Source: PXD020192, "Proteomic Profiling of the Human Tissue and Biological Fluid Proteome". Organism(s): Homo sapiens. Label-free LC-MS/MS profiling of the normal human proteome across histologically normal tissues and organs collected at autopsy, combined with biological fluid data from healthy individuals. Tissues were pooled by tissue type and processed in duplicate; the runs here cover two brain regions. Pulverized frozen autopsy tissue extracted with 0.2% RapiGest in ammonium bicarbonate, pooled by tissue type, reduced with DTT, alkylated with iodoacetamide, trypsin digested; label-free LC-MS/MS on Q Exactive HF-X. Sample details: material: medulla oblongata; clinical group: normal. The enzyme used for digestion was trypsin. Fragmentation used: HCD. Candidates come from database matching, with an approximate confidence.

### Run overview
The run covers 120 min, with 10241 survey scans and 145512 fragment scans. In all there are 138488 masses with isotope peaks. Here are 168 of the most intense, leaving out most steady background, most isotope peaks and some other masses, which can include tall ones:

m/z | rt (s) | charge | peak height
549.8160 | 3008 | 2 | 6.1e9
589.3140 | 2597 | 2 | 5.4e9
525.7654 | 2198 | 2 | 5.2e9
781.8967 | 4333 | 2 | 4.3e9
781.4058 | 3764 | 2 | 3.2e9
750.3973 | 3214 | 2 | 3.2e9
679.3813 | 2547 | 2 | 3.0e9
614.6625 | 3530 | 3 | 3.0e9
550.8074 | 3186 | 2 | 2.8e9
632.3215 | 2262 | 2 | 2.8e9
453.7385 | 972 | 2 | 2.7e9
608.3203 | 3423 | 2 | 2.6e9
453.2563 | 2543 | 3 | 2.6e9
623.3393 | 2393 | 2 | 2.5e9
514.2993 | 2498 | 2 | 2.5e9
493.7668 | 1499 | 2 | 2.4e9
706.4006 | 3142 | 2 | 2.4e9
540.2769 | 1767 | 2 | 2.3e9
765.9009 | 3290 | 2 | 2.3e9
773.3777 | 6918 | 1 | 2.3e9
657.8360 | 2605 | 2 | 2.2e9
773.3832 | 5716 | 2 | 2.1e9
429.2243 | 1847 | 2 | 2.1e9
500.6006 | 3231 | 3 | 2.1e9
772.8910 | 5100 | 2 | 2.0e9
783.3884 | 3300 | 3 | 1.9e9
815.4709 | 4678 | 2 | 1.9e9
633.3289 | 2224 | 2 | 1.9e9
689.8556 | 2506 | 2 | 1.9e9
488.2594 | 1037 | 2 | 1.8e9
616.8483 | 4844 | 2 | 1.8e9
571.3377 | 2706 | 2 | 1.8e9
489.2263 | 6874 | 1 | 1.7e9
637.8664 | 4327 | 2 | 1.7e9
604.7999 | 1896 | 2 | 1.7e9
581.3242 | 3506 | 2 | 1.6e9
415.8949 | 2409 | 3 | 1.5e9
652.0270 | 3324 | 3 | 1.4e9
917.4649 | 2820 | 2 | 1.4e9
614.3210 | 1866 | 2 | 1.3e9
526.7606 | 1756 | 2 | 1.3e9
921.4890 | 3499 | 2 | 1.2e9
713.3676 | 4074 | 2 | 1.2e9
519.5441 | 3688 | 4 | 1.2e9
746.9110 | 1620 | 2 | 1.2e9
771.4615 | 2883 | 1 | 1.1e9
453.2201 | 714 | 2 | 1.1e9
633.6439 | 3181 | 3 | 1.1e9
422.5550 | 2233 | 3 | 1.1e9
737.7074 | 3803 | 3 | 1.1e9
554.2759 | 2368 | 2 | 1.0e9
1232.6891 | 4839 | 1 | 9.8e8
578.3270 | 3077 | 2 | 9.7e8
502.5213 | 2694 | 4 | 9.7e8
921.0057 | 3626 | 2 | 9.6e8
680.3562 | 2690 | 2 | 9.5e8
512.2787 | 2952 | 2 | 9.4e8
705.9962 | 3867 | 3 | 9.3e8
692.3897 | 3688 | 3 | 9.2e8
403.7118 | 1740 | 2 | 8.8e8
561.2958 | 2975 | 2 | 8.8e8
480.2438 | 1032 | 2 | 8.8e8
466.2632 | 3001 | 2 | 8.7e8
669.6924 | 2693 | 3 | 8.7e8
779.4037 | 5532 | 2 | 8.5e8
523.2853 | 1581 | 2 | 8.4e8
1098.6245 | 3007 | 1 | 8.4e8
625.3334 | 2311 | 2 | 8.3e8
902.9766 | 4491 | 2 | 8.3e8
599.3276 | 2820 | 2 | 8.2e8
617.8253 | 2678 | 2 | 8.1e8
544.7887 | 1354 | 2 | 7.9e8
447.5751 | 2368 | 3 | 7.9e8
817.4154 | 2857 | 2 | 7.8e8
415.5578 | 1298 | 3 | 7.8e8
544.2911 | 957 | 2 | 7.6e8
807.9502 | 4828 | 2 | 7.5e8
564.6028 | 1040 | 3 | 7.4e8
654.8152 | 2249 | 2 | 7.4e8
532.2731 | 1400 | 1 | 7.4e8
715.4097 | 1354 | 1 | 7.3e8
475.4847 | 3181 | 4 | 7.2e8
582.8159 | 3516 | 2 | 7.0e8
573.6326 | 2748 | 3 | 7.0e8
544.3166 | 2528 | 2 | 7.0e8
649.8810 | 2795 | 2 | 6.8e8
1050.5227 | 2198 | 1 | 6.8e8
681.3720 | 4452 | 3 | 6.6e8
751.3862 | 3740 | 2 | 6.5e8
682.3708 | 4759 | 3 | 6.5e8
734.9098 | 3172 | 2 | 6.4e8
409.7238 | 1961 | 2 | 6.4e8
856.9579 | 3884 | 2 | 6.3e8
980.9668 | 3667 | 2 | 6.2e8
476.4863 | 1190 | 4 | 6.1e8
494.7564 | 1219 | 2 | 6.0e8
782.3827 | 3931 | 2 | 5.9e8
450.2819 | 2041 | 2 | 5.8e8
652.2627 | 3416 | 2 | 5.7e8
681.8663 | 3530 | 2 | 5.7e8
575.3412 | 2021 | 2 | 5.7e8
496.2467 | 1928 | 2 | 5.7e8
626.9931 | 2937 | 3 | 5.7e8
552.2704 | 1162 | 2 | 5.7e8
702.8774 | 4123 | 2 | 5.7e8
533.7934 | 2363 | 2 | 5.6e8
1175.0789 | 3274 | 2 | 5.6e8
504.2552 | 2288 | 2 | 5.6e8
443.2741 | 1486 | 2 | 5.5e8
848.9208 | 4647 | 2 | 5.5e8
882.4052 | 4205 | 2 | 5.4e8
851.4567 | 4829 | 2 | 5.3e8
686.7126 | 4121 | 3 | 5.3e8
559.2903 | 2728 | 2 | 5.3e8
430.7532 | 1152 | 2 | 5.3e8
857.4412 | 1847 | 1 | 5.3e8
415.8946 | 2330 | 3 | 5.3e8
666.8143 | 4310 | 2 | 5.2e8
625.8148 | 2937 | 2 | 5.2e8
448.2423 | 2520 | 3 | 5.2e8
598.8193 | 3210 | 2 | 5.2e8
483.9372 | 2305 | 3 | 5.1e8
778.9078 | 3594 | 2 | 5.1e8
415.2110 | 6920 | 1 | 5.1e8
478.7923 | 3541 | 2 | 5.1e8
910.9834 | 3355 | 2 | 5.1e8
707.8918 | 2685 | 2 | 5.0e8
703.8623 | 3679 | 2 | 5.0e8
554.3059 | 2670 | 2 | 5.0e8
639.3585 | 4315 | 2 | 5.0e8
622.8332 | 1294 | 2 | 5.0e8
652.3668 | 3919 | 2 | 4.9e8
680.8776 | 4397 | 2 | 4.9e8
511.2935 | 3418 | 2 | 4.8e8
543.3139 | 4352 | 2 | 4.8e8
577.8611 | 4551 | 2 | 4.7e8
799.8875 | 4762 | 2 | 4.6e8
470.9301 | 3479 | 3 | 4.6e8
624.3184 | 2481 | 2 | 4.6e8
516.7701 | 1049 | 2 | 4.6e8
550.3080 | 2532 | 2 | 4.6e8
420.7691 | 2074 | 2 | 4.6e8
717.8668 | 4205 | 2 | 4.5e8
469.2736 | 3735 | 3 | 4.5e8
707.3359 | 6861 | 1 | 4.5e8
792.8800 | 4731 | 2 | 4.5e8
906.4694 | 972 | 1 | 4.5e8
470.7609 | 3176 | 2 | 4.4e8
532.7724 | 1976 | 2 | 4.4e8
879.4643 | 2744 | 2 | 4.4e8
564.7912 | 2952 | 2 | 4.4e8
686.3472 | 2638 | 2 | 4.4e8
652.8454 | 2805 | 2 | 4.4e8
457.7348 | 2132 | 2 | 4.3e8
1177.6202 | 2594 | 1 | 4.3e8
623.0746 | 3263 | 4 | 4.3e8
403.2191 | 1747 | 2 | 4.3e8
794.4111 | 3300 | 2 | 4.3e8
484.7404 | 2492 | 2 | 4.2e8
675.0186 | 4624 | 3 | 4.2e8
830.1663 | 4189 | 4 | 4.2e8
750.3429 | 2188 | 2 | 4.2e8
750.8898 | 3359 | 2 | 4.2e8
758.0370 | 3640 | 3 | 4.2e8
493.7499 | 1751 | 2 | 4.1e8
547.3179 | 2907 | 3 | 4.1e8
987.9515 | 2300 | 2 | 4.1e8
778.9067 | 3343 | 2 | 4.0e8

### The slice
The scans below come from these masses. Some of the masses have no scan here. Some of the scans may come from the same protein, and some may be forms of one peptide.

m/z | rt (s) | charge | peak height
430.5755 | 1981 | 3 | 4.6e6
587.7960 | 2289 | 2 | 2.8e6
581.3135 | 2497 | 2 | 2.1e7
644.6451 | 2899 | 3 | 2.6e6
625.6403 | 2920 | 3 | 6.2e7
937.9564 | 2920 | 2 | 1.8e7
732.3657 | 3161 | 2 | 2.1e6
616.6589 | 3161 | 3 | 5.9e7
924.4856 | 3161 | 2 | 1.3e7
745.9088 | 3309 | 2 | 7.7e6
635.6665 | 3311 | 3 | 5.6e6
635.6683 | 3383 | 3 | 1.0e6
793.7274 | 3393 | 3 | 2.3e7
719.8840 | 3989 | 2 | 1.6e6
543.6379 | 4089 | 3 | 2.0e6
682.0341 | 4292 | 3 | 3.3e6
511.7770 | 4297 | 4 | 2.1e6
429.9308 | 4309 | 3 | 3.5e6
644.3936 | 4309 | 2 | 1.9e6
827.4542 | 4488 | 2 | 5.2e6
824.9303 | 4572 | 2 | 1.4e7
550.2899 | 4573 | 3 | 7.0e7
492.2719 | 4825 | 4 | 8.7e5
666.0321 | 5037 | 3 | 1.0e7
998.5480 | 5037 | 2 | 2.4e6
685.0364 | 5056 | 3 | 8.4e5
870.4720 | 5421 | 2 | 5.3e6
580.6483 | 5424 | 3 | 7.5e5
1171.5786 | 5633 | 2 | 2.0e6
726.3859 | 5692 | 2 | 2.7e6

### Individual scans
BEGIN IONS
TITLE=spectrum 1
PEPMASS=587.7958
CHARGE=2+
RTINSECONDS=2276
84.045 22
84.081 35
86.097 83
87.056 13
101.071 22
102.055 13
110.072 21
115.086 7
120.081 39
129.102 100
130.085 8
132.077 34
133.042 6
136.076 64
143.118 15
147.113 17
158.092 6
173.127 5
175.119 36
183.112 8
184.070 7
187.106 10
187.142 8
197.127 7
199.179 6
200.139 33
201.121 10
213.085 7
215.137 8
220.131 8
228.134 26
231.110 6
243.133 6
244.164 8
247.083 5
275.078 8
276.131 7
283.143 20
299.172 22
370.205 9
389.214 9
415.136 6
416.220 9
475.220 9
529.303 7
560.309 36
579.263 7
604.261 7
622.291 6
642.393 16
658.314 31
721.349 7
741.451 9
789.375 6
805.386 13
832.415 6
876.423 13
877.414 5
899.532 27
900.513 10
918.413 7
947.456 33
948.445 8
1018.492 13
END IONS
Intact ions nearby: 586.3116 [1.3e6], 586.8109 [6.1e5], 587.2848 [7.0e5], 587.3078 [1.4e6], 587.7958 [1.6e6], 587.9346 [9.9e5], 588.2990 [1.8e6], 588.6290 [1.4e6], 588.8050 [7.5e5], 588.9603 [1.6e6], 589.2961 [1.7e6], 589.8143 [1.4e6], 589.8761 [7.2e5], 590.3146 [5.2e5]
Call: (+57.02)-VAAAFPGDVDR
Chance of being right: 85%
From: Glycogen phosphorylase, muscle form (PYGM, P11217)
Identified fragments:
120.081: immonium F
129.102: a1
158.092: y1-NH3
175.119: y1
200.139: a2
228.134: b2
299.172: b3
370.205: b4
389.214: y3
658.314: y6
805.386: y7
876.423: y8
947.456: y9
1018.492: y10

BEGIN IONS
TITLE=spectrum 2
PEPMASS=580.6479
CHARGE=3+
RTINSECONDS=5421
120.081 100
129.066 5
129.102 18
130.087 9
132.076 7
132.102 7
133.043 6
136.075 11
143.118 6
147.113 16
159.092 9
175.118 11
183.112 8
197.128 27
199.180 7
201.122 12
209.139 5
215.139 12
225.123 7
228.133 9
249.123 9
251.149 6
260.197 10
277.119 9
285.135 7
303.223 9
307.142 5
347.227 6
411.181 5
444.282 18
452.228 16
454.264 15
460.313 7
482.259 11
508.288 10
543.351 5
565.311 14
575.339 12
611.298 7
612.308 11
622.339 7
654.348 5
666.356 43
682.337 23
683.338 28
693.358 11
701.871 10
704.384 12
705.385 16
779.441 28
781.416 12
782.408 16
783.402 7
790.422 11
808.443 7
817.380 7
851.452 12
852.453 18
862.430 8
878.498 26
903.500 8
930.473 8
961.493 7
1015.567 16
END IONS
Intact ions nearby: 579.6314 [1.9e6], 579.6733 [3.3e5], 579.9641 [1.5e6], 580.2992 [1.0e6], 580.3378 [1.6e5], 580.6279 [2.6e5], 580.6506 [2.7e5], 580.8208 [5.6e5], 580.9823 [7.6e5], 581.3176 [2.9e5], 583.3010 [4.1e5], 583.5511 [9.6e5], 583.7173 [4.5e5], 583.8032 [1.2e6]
Call: (-17.03)-QLLNC(+57.02)LHVITLYNR
Chance of being right: 99%
From: Glycogen phosphorylase, muscle form (PYGM, P11217)
Identified fragments:
133.043: immonium C(cam)
136.075: immonium Y
175.118: y1
197.128: a2
225.123: b2
411.181: internal-C(+57.02)LH
452.228: y3
508.288: y8++
565.311: y4
666.356: y5
693.358: y11-NH3++
701.871: y11++
779.441: y6
783.402: b13++
862.430: b7
878.498: y7
961.493: b8
1015.567: y8

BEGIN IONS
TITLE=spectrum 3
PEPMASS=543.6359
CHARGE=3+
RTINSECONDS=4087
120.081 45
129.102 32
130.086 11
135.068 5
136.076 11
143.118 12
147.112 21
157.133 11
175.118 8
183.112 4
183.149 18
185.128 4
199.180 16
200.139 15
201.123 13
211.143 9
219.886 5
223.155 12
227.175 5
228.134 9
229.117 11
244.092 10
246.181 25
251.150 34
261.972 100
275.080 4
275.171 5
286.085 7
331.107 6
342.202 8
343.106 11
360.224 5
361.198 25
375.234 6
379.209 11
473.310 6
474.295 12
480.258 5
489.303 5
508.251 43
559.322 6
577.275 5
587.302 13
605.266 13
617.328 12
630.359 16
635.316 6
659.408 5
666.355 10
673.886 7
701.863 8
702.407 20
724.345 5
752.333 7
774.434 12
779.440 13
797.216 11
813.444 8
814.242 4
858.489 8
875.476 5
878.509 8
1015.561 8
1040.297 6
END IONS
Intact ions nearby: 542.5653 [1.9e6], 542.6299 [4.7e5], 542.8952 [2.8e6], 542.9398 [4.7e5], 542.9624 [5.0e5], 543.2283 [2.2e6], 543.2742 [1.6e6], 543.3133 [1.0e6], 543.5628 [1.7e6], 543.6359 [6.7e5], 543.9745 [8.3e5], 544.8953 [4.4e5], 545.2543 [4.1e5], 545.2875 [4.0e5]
Relative to scan 2, this peptide measures about 111.04 Da lighter. Shared peaks include scan 2's y1, y5, y6, y7, y8 and y11++.
Call: LLNC(+57.02)LHVITLYNR
Chance of being right: 90%
From: Glycogen phosphorylase, muscle form (PYGM, P11217)
Identified fragments:
136.076: immonium Y
175.118: y1
199.180: a2
227.175: b2
666.355: y5
701.863: y11++
779.440: y6
878.509: y7
1015.561: y8

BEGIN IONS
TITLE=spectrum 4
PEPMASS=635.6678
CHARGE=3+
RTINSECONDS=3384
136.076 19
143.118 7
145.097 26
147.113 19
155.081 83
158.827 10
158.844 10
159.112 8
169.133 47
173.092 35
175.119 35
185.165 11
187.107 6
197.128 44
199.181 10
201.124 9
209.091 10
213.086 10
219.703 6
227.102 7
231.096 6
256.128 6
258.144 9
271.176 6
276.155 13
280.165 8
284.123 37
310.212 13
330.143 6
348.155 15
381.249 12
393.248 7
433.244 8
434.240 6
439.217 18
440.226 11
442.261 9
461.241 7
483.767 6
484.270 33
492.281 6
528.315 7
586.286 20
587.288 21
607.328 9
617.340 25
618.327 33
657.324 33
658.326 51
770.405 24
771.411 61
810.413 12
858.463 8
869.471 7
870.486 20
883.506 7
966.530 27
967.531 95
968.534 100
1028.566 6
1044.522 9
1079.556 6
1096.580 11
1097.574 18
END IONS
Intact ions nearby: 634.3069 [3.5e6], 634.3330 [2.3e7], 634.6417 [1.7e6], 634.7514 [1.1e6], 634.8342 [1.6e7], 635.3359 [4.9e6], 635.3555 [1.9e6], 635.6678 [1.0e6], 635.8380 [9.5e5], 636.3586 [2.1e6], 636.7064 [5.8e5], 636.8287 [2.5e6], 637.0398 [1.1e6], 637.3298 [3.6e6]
Call: TAIGDVVNHDPAVGDRLR
Chance of being right: 50%
From: Glycogen phosphorylase, muscle form (PYGM, P11217), if the peptide is right
Identified fragments:
145.097: a2
155.081: b2-H2O
173.092: b2
175.119: y1
271.176: y2-NH3
280.165: y4++
284.123: internal-DPA
442.261: y8++
587.288: b12-NH3++
770.405: b8
810.413: y15++
883.506: y8

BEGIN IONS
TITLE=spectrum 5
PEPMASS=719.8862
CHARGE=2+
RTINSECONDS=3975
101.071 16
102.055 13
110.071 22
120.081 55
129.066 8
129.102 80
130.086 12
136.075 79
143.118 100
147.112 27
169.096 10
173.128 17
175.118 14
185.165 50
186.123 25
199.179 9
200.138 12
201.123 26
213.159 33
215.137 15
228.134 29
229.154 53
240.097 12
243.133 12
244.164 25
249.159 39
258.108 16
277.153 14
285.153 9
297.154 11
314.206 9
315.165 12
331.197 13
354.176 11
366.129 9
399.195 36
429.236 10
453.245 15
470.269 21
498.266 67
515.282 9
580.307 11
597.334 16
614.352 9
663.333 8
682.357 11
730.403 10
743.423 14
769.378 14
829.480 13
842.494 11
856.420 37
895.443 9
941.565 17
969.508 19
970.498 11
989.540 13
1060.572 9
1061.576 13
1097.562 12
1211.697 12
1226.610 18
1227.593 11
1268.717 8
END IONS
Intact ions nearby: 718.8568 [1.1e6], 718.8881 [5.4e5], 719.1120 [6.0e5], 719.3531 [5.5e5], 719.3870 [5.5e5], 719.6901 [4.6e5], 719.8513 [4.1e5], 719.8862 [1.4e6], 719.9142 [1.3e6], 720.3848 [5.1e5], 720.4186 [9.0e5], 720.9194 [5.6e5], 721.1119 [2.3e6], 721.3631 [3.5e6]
Call: VIEQLSSGFFSPK
Chance of being right: 99%
From: Glycogen phosphorylase, muscle form (PYGM, P11217)
Identified fragments:
101.071: immonium Q
102.055: immonium E
120.081: immonium F
129.102: y1-H2O
130.086: y1-NH3
147.112: y1
185.165: a2
213.159: b2
244.164: y2
314.206: a3
331.197: y3
682.357: y6
769.378: y7
856.420: y8
969.508: y9
1097.562: y10
1226.610: y11

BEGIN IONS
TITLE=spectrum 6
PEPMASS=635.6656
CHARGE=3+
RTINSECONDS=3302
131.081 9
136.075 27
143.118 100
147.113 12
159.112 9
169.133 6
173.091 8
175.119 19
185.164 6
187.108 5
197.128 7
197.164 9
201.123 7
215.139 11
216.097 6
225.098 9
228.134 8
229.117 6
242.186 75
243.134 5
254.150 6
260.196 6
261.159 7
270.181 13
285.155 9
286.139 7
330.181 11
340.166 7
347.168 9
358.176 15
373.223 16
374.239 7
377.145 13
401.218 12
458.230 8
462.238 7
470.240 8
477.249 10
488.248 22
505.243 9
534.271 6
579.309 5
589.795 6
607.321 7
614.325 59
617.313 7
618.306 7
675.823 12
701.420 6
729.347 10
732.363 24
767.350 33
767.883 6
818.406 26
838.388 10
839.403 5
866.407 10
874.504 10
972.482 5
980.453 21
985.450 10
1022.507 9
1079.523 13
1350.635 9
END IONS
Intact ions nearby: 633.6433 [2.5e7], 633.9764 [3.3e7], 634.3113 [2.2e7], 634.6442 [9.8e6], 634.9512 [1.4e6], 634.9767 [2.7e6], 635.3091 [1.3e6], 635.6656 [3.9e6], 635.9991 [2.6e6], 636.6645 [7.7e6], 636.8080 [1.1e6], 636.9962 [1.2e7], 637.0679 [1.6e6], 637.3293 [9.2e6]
Call: (+57.02)-LVTAIGDVVNHDPAVGDR
Chance of being right: 60%
From: Glycogen phosphorylase, muscle form (PYGM, P11217), if the peptide is right
Identified fragments:
143.118: a1
173.091: internal-TA
175.119: y1
201.123: internal-VT
228.134: internal-AVG
242.186: a2
270.181: b2
286.139: internal-IGD
347.168: y3
589.795: y11++
614.325: y6
675.823: y13++
729.347: y7
732.363: y14++
767.883: y15++
818.406: y16++
866.407: y8
980.453: y9
1079.523: y10
1350.635: y13

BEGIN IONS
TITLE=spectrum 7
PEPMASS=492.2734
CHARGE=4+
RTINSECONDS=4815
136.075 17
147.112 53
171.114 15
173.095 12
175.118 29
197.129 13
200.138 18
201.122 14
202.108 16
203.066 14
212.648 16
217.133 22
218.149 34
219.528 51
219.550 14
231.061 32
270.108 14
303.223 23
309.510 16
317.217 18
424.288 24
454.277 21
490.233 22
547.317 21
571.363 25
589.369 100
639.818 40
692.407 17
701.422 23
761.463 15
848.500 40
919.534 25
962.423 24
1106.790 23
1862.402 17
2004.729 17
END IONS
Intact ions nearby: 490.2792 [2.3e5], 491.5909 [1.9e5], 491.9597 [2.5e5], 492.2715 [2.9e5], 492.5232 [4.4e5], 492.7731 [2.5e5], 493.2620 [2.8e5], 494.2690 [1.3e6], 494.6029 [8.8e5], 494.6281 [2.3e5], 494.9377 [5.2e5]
Call: KLLSFVDDEAFIRDVAK
Chance of being right: 99%
From: Glycogen phosphorylase, muscle form (PYGM, P11217)
Identified fragments:
147.112: y1
171.114: internal-VA
200.138: y2-H2O
201.122: y2-NH3
203.066: internal-DD-CO
212.648: b4-H2O++
218.149: y2
231.061: internal-DD
317.217: y3
424.288: b4-H2O
571.363: b5-H2O
589.369: b5
639.818: y11++
701.422: y6
848.500: y7
919.534: y8

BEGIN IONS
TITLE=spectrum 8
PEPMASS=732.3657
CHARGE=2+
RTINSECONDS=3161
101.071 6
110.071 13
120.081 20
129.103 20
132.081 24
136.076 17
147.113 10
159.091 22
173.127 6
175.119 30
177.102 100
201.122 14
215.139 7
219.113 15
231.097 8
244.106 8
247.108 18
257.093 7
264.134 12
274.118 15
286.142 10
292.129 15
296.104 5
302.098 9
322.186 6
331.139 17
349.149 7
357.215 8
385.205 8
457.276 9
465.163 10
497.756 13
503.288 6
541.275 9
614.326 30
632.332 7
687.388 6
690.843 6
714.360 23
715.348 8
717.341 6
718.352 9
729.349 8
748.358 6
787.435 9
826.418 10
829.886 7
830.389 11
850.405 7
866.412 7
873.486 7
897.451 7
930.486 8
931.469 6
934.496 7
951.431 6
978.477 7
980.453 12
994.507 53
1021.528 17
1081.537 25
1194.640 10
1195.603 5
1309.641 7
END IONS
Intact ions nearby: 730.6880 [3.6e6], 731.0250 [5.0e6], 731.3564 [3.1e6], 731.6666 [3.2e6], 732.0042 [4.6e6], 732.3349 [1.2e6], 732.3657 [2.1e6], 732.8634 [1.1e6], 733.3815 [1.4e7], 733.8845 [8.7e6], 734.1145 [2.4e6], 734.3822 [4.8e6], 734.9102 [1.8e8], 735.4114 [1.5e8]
Call: IGDVVNHDPAVGDR
Chance of being right: 99%
From: Glycogen phosphorylase, muscle form (PYGM, P11217)
Identified fragments:
110.071: immonium H
175.119: y1
286.142: b3
357.215: a4
385.205: b4
614.326: y6
718.352: b7-NH3
729.349: y7
850.405: b8
866.412: y8
980.453: y9

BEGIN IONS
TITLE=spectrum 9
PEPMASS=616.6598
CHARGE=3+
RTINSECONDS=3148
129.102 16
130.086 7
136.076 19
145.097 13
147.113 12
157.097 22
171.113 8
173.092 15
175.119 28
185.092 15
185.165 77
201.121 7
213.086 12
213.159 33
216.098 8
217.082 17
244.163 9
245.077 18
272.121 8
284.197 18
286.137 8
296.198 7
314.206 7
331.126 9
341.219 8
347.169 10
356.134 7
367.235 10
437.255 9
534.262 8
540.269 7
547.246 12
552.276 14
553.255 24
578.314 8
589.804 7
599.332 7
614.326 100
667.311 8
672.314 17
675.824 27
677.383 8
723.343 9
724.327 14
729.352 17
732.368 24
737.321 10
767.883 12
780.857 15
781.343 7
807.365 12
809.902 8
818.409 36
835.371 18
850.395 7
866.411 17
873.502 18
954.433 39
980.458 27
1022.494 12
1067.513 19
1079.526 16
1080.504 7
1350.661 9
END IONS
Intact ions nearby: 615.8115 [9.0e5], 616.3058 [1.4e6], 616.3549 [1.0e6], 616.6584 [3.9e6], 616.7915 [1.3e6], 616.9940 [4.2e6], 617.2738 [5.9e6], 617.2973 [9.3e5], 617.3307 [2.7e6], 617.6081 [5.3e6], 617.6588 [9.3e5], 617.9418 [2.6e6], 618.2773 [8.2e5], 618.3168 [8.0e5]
Against scan 8, this peptide measures about 384.24 Da heavier. Shared peaks include scan 8's y1, y6, y7, y8 and y9.
Call: LVTAIGDVVNHDPAVGDR
Chance of being right: 99%
From: Glycogen phosphorylase, muscle form (PYGM, P11217)
Identified fragments:
129.102: internal-VG-CO
145.097: internal-TA-CO
157.097: internal-VG
171.113: internal-IG
173.092: internal-TA
175.119: y1
185.092: internal-DP-CO
185.165: a2
213.086: internal-DP
213.159: b2
296.198: b3-H2O
314.206: b3
347.169: y3
367.235: b4-H2O
540.269: y10++
589.804: y11++
614.326: y6
667.311: y13-NH3++
675.824: y13++
729.352: y7
732.368: y14++
767.883: y15++
809.902: y16-NH3++
818.409: y16++
866.411: y8
980.458: y9
1079.526: y10

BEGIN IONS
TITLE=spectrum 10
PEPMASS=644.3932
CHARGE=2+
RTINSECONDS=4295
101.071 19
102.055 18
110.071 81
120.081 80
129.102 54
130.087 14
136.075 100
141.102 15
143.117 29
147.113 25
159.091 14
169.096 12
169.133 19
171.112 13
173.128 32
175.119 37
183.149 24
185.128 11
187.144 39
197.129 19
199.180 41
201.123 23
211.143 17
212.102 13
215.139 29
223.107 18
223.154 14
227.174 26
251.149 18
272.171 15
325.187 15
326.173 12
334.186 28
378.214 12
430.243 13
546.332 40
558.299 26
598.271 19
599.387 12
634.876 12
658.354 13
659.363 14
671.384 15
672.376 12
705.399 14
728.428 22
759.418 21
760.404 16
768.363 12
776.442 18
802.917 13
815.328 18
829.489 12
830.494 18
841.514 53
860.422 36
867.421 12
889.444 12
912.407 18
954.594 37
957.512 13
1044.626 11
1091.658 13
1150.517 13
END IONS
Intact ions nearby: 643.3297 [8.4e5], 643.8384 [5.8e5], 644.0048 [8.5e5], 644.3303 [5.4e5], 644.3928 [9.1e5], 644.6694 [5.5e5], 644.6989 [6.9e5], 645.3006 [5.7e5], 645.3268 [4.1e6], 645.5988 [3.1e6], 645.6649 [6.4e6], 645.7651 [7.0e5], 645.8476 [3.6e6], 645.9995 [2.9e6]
Call: PVHLLETLLPR
Chance of being right: 99%
From: Glycogen phosphorylase, muscle form (PYGM, P11217)
Identified fragments:
102.055: immonium E
110.071: immonium H
169.133: a2
175.119: y1
197.129: b2
272.171: y2
334.186: b3
546.332: y9++
599.387: y5
671.384: b6-H2O
728.428: y6
841.514: y7
954.594: y8
1091.658: y9

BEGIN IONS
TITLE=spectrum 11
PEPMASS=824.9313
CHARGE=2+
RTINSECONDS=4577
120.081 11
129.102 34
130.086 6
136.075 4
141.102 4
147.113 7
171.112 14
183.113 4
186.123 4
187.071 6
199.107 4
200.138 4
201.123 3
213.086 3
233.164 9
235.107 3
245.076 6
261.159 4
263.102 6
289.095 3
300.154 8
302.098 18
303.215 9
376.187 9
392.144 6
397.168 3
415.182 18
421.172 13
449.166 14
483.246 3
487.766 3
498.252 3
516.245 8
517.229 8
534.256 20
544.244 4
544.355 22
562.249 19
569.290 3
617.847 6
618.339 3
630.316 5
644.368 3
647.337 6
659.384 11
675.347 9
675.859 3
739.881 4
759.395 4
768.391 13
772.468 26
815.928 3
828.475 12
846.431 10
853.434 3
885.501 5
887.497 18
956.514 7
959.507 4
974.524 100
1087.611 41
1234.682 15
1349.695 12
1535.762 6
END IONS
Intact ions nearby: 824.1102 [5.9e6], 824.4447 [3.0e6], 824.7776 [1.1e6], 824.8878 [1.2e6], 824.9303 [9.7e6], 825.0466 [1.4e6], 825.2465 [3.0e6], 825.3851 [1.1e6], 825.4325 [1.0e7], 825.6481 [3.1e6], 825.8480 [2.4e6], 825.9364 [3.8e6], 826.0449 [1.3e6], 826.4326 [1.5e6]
Call: IGEDFISDLDQLRK
Chance of being right: 99%
From: Glycogen phosphorylase, muscle form (PYGM, P11217)
Identified fragments:
120.081: immonium F
129.102: y1-H2O
130.086: y1-NH3
147.113: y1
171.112: b2
183.113: internal-IS-H2O
187.071: internal-GE
201.123: internal-IS
233.164: internal-FI-CO
235.107: internal-DF-CO
245.076: internal-ED
261.159: internal-FI
263.102: internal-DF
300.154: b3
302.098: internal-GED
303.215: y2
376.187: internal-DFI
392.144: internal-EDF
397.168: b4-H2O
415.182: b4
449.166: internal-GEDF
487.766: y8++
534.256: a5
544.244: b5-H2O
544.355: y4
562.249: b5
617.847: y10++
647.337: a6
659.384: y5
675.347: b6
739.881: y12++
759.395: y13-H2O++
768.391: y13++
772.468: y6
815.928: prec-H2O++
887.497: y7
956.514: y8-H2O
974.524: y8
1087.611: y9
1234.682: y10
1349.695: y11
1535.762: y13

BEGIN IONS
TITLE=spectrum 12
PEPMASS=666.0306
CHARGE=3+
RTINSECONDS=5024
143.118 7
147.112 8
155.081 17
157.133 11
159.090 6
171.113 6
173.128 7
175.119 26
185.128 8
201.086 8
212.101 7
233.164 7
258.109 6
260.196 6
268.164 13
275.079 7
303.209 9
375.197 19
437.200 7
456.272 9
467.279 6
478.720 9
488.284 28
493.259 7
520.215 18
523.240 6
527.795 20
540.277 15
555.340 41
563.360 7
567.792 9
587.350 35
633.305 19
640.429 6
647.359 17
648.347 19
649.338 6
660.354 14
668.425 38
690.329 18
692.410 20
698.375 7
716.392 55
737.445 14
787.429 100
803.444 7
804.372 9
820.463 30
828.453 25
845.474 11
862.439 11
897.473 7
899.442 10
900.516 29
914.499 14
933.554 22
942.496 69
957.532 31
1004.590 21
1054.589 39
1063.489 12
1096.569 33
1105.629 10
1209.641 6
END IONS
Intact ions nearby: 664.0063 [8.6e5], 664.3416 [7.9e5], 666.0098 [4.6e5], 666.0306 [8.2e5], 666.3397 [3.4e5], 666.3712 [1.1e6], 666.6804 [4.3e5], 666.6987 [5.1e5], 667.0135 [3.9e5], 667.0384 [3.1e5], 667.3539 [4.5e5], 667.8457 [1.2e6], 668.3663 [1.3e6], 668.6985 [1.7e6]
Call: RWLVLC(+57.02)NPGLAEVIAER
Chance of being right: 99%
From: Glycogen phosphorylase, muscle form (PYGM, P11217)
Identified fragments:
143.118: internal-GL-CO
155.081: internal-PG
157.133: internal-LA-CO
159.090: immonium W
171.113: internal-GL
175.119: y1
185.128: internal-LA
201.086: internal-AE
212.101: internal-NP
268.164: internal-PGL
275.079: internal-C(+57.02)N
375.197: y3
456.272: b3
488.284: y4
527.795: y10++
540.277: b9-NH3++
555.340: b4
587.350: y5
640.429: a5
660.354: prec-NH3+++
668.425: b5
698.375: y6-H2O
716.392: y6
787.429: y7
828.453: b6
900.516: y8
914.499: a7
942.496: b7
957.532: y9
1054.589: y10
1096.569: b9
1209.641: b10

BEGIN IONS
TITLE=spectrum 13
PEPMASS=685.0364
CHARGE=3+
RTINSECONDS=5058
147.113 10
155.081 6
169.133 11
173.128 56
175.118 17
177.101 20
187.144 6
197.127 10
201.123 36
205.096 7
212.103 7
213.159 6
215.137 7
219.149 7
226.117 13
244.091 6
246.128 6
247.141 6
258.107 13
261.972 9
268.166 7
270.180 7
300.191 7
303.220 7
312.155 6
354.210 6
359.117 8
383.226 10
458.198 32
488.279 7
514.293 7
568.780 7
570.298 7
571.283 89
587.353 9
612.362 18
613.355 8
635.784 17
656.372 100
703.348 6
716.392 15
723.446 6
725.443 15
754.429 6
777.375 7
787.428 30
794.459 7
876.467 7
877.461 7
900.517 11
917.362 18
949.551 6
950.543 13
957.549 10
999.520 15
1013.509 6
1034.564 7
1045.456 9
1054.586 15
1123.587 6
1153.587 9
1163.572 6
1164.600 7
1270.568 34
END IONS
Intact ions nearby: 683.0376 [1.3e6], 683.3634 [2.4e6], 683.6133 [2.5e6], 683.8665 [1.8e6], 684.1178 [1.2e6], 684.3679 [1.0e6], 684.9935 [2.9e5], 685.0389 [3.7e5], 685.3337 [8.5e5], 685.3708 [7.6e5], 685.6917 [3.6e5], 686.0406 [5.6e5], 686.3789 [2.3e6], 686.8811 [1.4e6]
Against scan 12, the neutral mass is about 57.02 Da heavier. Recurring here: scan 12's y1, y4, y5, y6, y7, y8, y9 and y10. Moved by the same mass: scan 12's b4 to 612.362, b5 to 725.443, b7 to 999.520, b9 to 1153.587.
Call: (+57.02)-RWLVLC(+57.02)NPGLAEVIAER
Chance of being right: 60%
From: Glycogen phosphorylase, muscle form (PYGM, P11217), if the peptide is right
Identified fragments:
175.118: y1
488.279: y4
568.780: b9-NH3++
587.353: y5
612.362: b4
716.392: y6
725.443: b5
787.428: y7
900.517: y8
957.549: y9
999.520: b7
1054.586: y10
1153.587: b9

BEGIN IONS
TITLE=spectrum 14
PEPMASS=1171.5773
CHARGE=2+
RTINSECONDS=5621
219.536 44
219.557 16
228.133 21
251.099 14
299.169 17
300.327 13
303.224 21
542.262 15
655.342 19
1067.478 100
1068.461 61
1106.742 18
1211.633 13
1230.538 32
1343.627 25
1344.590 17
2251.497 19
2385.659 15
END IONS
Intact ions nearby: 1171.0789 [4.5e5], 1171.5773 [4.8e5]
Call: NLAENISRVLYPNDNFFEGK via the M+2 peak
Chance of being right: 40%
Not ruled out: NLAENISRVLYPN(+0.98)DNFFEGK via the M+1 peak - 20%; NLAENISRVLYPNDN(+0.98)FFEGK via the M+1 peak - 15%; NLAEN(+0.98)ISRVLYPNDNFFEGK via the M+1 peak - 15%
Deamidation and a 13C precursor both add about 1 Da.
From: Glycogen phosphorylase, muscle form (PYGM, P11217) (or a close relative)
Identified fragments, taking the likeliest candidate:
228.133: b2
299.169: b3
542.262: b5
655.342: b6
1067.478: y9
1230.538: y10
1343.627: y11

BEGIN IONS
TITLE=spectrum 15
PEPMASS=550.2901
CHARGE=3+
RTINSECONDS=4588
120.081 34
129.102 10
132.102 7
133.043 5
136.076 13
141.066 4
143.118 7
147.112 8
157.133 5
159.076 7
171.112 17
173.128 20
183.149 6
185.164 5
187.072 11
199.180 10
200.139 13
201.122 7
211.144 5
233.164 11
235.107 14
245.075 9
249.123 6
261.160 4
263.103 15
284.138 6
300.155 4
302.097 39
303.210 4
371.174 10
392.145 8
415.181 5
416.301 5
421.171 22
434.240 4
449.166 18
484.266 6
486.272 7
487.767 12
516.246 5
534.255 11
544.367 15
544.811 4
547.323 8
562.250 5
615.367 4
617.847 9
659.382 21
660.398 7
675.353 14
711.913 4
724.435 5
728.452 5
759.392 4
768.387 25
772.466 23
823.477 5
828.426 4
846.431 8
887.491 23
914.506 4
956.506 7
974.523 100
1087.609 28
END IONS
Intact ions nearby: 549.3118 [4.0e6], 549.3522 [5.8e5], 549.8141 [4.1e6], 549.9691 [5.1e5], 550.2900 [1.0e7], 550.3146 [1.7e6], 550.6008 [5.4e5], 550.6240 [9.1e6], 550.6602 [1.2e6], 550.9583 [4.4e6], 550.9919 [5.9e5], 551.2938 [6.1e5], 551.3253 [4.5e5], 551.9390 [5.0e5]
Same neutral mass as scan 11, at another charge and at about the same time. Recurring here: that scan's y5, y6, y7, y8, y8++, y9, y10++ and y13++.
Call: IGEDFISDLDQLRK
Chance of being right: 99%
From: Glycogen phosphorylase, muscle form (PYGM, P11217)
Identified fragments:
120.081: immonium F
129.102: y1-H2O
143.118: a2
147.112: y1
159.076: internal-GE-CO
171.112: b2
173.128: internal-IS-CO
187.072: internal-GE
200.139: y3-NH3++
201.122: internal-IS
233.164: internal-FI-CO
235.107: internal-DF-CO
245.075: internal-ED
261.160: internal-FI
263.103: internal-DF
300.155: b3
302.097: internal-GED
303.210: y2
392.145: internal-EDF
415.181: b4
416.301: y3
449.166: internal-GEDF
487.767: y8++
534.255: a5
562.250: b5
617.847: y10++
659.382: y5
675.353: y11++
768.387: y13++
772.466: y6
887.491: y7
956.506: y8-H2O
974.523: y8
1087.609: y9

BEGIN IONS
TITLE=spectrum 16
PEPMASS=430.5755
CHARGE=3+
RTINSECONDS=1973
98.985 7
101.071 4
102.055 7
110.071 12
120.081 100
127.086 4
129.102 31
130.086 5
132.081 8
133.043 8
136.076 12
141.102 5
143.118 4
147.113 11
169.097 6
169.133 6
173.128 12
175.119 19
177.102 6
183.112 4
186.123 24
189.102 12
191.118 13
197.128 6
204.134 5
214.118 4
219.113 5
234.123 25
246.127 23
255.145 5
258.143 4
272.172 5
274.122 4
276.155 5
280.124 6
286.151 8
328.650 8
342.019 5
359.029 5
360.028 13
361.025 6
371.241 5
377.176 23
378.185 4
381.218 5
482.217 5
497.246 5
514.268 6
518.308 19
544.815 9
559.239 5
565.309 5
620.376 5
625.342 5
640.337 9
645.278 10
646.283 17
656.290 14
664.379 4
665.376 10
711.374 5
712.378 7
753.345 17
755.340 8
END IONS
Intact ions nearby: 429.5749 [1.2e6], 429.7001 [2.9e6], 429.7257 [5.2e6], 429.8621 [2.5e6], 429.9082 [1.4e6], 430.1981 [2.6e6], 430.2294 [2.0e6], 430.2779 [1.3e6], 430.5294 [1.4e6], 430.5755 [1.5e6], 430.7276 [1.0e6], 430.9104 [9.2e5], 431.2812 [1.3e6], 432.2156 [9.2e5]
Call: REPNKFFVPR
Chance of being right: 99%
From: Glycogen phosphorylase, muscle form (PYGM, P11217)
Identified fragments:
102.055: immonium E
120.081: immonium F
175.119: y1
186.123: y3++
255.145: y2-NH3
272.172: y2
286.151: b2
371.241: y3
497.246: b4
518.308: y4
625.342: b5
665.376: y5

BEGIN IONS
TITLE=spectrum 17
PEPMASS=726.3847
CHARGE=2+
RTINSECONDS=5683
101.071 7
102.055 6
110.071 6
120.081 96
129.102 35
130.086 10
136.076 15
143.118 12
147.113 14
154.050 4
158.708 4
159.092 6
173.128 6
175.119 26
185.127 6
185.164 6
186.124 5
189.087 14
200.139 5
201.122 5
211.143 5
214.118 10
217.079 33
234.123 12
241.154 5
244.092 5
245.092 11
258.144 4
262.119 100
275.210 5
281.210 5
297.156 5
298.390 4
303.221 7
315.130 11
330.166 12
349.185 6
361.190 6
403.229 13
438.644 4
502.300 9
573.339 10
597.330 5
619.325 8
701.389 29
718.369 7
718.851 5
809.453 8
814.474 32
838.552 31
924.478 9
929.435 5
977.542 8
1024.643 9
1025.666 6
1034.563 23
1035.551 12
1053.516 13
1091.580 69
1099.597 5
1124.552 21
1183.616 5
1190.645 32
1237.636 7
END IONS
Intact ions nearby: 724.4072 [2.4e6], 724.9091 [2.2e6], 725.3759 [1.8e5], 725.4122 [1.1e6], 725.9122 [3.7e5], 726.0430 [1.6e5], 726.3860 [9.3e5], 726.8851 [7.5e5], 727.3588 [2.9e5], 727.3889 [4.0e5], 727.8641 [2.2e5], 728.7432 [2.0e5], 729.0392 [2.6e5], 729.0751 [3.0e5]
Call: FNVGGYIQAVLDR
Chance of being right: 99%
From: Glycogen phosphorylase, muscle form (PYGM, P11217)
Identified fragments:
101.071: immonium Q
120.081: immonium F
136.076: immonium Y
175.119: y1
186.124: internal-NV-CO
214.118: internal-NV
234.123: a2
245.092: b2-NH3
262.119: b2
361.190: b3
403.229: y3
502.300: y4
573.339: y5
701.389: y6
814.474: y7
977.542: y8
1034.563: y9
1091.580: y10
1190.645: y11

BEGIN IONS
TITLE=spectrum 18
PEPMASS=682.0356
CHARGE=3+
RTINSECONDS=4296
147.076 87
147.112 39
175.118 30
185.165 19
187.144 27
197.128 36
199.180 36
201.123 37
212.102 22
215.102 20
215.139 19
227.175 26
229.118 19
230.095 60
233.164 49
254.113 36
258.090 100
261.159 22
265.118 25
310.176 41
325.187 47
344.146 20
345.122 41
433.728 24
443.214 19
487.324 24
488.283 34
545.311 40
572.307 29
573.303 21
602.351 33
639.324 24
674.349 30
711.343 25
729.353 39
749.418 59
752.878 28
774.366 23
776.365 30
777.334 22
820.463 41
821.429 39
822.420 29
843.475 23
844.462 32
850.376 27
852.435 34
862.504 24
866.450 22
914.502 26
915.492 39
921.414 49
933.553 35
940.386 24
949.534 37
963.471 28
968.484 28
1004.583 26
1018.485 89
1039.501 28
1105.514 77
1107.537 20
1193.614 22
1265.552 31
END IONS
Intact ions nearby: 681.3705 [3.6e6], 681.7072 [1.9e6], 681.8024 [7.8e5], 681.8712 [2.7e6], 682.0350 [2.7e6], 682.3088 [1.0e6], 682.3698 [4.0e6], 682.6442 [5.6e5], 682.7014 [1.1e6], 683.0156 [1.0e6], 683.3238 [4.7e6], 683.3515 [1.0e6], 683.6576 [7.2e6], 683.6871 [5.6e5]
Call: EYKVHINPNSLFDIQVK
Chance of being right: 90%
From: Glycogen phosphorylase, muscle form (PYGM, P11217)
Identified fragments:
147.112: y1
265.118: a2
433.728: b7-H2O++
487.324: y4
572.307: y10-NH3++
602.351: y5
639.324: b5-H2O
749.418: y6
862.504: y7
866.450: b7-H2O
949.534: y8

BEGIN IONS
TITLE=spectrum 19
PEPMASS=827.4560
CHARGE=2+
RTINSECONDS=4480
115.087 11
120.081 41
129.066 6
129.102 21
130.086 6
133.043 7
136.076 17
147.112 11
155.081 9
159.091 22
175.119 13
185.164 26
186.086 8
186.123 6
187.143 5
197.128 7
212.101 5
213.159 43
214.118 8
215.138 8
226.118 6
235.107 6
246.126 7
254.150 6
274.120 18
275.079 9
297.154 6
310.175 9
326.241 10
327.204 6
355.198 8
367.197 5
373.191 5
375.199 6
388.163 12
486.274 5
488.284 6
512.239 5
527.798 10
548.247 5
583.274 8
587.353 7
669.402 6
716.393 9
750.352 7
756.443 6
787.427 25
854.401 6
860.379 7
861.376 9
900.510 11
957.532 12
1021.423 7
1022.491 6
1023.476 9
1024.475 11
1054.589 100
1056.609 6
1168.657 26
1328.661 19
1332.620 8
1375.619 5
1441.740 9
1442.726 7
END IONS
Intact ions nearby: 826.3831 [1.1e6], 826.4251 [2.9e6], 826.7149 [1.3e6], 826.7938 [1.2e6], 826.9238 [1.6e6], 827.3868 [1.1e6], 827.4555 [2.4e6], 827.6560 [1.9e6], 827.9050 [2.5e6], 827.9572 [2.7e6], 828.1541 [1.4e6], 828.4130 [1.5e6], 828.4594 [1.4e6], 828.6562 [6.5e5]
Relative to scan 12, the neutral mass is about 342.17 Da lighter. The peaks in common include scan 12's y4, y5, y6, y7, y8, y9, y10 and y10++. Shifted by that mass: that scan's b6 to 486.274 (b4 here).
Call: LVLC(+57.02)NPGLAEVIAER
Chance of being right: 99%
From: Glycogen phosphorylase, muscle form (PYGM, P11217)
Identified fragments:
133.043: immonium C(cam)
155.081: internal-PG
175.119: y1
185.164: a2
212.101: internal-NP
213.159: b2
246.126: internal-LC(+57.02)-CO
274.120: internal-LC(+57.02)
275.079: internal-C(+57.02)N
326.241: b3
373.191: internal-VLC(+57.02)
375.199: y3
388.163: internal-LC(+57.02)N
486.274: b4
488.284: y4
527.798: y10++
587.353: y5
716.393: y6
787.427: y7
900.510: y8
957.532: y9
1054.589: y10
1328.661: y12
1441.740: y13

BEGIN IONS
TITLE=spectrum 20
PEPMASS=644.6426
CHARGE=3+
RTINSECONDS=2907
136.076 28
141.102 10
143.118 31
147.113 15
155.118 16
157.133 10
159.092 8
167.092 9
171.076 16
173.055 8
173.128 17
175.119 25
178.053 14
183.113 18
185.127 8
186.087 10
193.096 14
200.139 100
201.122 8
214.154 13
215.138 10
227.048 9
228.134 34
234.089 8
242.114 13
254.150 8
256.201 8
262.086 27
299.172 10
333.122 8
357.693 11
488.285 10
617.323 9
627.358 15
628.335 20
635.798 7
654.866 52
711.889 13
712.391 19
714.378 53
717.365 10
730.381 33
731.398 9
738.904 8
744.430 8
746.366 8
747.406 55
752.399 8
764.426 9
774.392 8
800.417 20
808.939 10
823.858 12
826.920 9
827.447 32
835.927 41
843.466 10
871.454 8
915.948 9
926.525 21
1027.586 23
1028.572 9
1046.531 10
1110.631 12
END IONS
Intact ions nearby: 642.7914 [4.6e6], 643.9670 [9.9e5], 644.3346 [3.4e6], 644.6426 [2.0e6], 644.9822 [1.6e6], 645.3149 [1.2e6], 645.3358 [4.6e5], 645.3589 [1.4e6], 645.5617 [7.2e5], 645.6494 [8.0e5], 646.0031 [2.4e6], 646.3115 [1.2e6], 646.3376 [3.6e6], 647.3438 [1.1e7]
Call: TC(+57.02)AYTNH(+57.02)TVLPEALER
Chance of being right: 35%
From: Glycogen phosphorylase, muscle form (PYGM, P11217) (or a close relative), if the peptide is right
Identified fragments:
136.076: immonium Y
175.119: y1
234.089: a2
262.086: b2
333.122: b3
357.693: y6++
488.285: y4
617.323: y5
714.378: y6
800.417: y13++
826.920: y14-H2O++
827.447: y7
835.927: y14++
915.948: y15++
926.525: y8
1027.586: y9

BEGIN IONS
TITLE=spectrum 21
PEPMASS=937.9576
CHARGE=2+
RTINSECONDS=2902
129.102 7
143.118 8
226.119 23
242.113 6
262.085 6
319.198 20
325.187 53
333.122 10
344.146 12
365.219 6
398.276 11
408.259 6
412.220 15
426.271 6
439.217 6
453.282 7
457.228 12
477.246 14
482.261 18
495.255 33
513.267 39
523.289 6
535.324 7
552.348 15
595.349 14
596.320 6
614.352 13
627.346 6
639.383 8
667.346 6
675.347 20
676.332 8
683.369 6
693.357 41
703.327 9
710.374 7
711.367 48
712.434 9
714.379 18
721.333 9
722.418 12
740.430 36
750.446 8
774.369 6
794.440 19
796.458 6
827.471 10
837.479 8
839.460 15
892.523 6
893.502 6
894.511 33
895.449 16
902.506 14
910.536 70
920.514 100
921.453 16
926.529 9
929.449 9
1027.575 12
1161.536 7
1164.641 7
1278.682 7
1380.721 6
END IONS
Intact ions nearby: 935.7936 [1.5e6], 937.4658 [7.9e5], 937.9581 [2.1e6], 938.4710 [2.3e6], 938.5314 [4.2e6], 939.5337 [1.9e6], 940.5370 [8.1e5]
Call: TC(+57.02)AYTNHTVLPEALER
Chance of being right: 90%
From: Glycogen phosphorylase, muscle form (PYGM, P11217) (or a close relative)
Identified fragments:
262.085: b2
333.122: b3
714.379: y6
721.333: b13-NH3++
827.471: y7
926.529: y8
929.449: prec-NH3++
1027.575: y9
1161.536: b10
1164.641: y10
1278.682: y11

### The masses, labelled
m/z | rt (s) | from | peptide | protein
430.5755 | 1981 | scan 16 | REPNKFFVPR | PYGM
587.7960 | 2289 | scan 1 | (+57.02)-VAAAFPGDVDR | PYGM
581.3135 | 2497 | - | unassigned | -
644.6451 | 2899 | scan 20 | TC(+57.02)AYTNH(+57.02)TVLPEALER (only a guess) | PYGM (or a close relative), if the peptide is right
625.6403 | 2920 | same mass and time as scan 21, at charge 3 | TC(+57.02)AYTNHTVLPEALER | PYGM (or a close relative)
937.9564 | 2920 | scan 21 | TC(+57.02)AYTNHTVLPEALER | PYGM (or a close relative)
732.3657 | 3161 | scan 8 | IGDVVNHDPAVGDR | PYGM
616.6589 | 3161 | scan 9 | LVTAIGDVVNHDPAVGDR | PYGM
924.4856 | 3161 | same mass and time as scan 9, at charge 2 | LVTAIGDVVNHDPAVGDR | PYGM
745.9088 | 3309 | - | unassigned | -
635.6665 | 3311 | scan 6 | (+57.02)-LVTAIGDVVNHDPAVGDR (uncertain) | PYGM, if the peptide is right
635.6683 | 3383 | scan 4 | TAIGDVVNHDPAVGDRLR (uncertain) | PYGM, if the peptide is right
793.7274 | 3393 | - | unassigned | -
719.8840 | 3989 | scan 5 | VIEQLSSGFFSPK | PYGM
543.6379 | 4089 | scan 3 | LLNC(+57.02)LHVITLYNR | PYGM
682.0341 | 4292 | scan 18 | EYKVHINPNSLFDIQVK | PYGM
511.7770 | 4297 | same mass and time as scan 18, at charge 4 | EYKVHINPNSLFDIQVK | PYGM
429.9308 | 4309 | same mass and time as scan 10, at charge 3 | PVHLLETLLPR | PYGM
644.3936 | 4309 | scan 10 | PVHLLETLLPR | PYGM
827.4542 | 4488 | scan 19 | LVLC(+57.02)NPGLAEVIAER | PYGM
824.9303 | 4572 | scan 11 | IGEDFISDLDQLRK | PYGM
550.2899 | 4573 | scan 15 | IGEDFISDLDQLRK | PYGM
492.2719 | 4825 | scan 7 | KLLSFVDDEAFIRDVAK | PYGM
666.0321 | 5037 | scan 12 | RWLVLC(+57.02)NPGLAEVIAER | PYGM
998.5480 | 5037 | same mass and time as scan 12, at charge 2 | RWLVLC(+57.02)NPGLAEVIAER | PYGM
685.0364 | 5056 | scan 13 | (+57.02)-RWLVLC(+57.02)NPGLAEVIAER (uncertain) | PYGM, if the peptide is right
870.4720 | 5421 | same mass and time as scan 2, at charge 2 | (-17.03)-QLLNC(+57.02)LHVITLYNR | PYGM
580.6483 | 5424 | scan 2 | (-17.03)-QLLNC(+57.02)LHVITLYNR | PYGM
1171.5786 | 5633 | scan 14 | NLAENISRVLYPNDNFFEGK via the M+2 peak (uncertain) | PYGM (or a close relative)
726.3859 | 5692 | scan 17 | FNVGGYIQAVLDR | PYGM

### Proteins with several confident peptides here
- Scans 1, 2, 3, 5, 7, 8, 9, 10, 11, 12, 14, 15, 16, 17, 18, 19 and 21: 16 peptides of Glycogen phosphorylase, muscle form (PYGM, P11217). These scans cover residues 258-290, 372-387, 389-399, 415-425, 491-537, 553-569, 577-590, 593-602, 623-640 and 742-754 of its 842 residues. 2 of the peptides could also come from a close relative. Scans 4, 6, 13 and 20 may belong here too.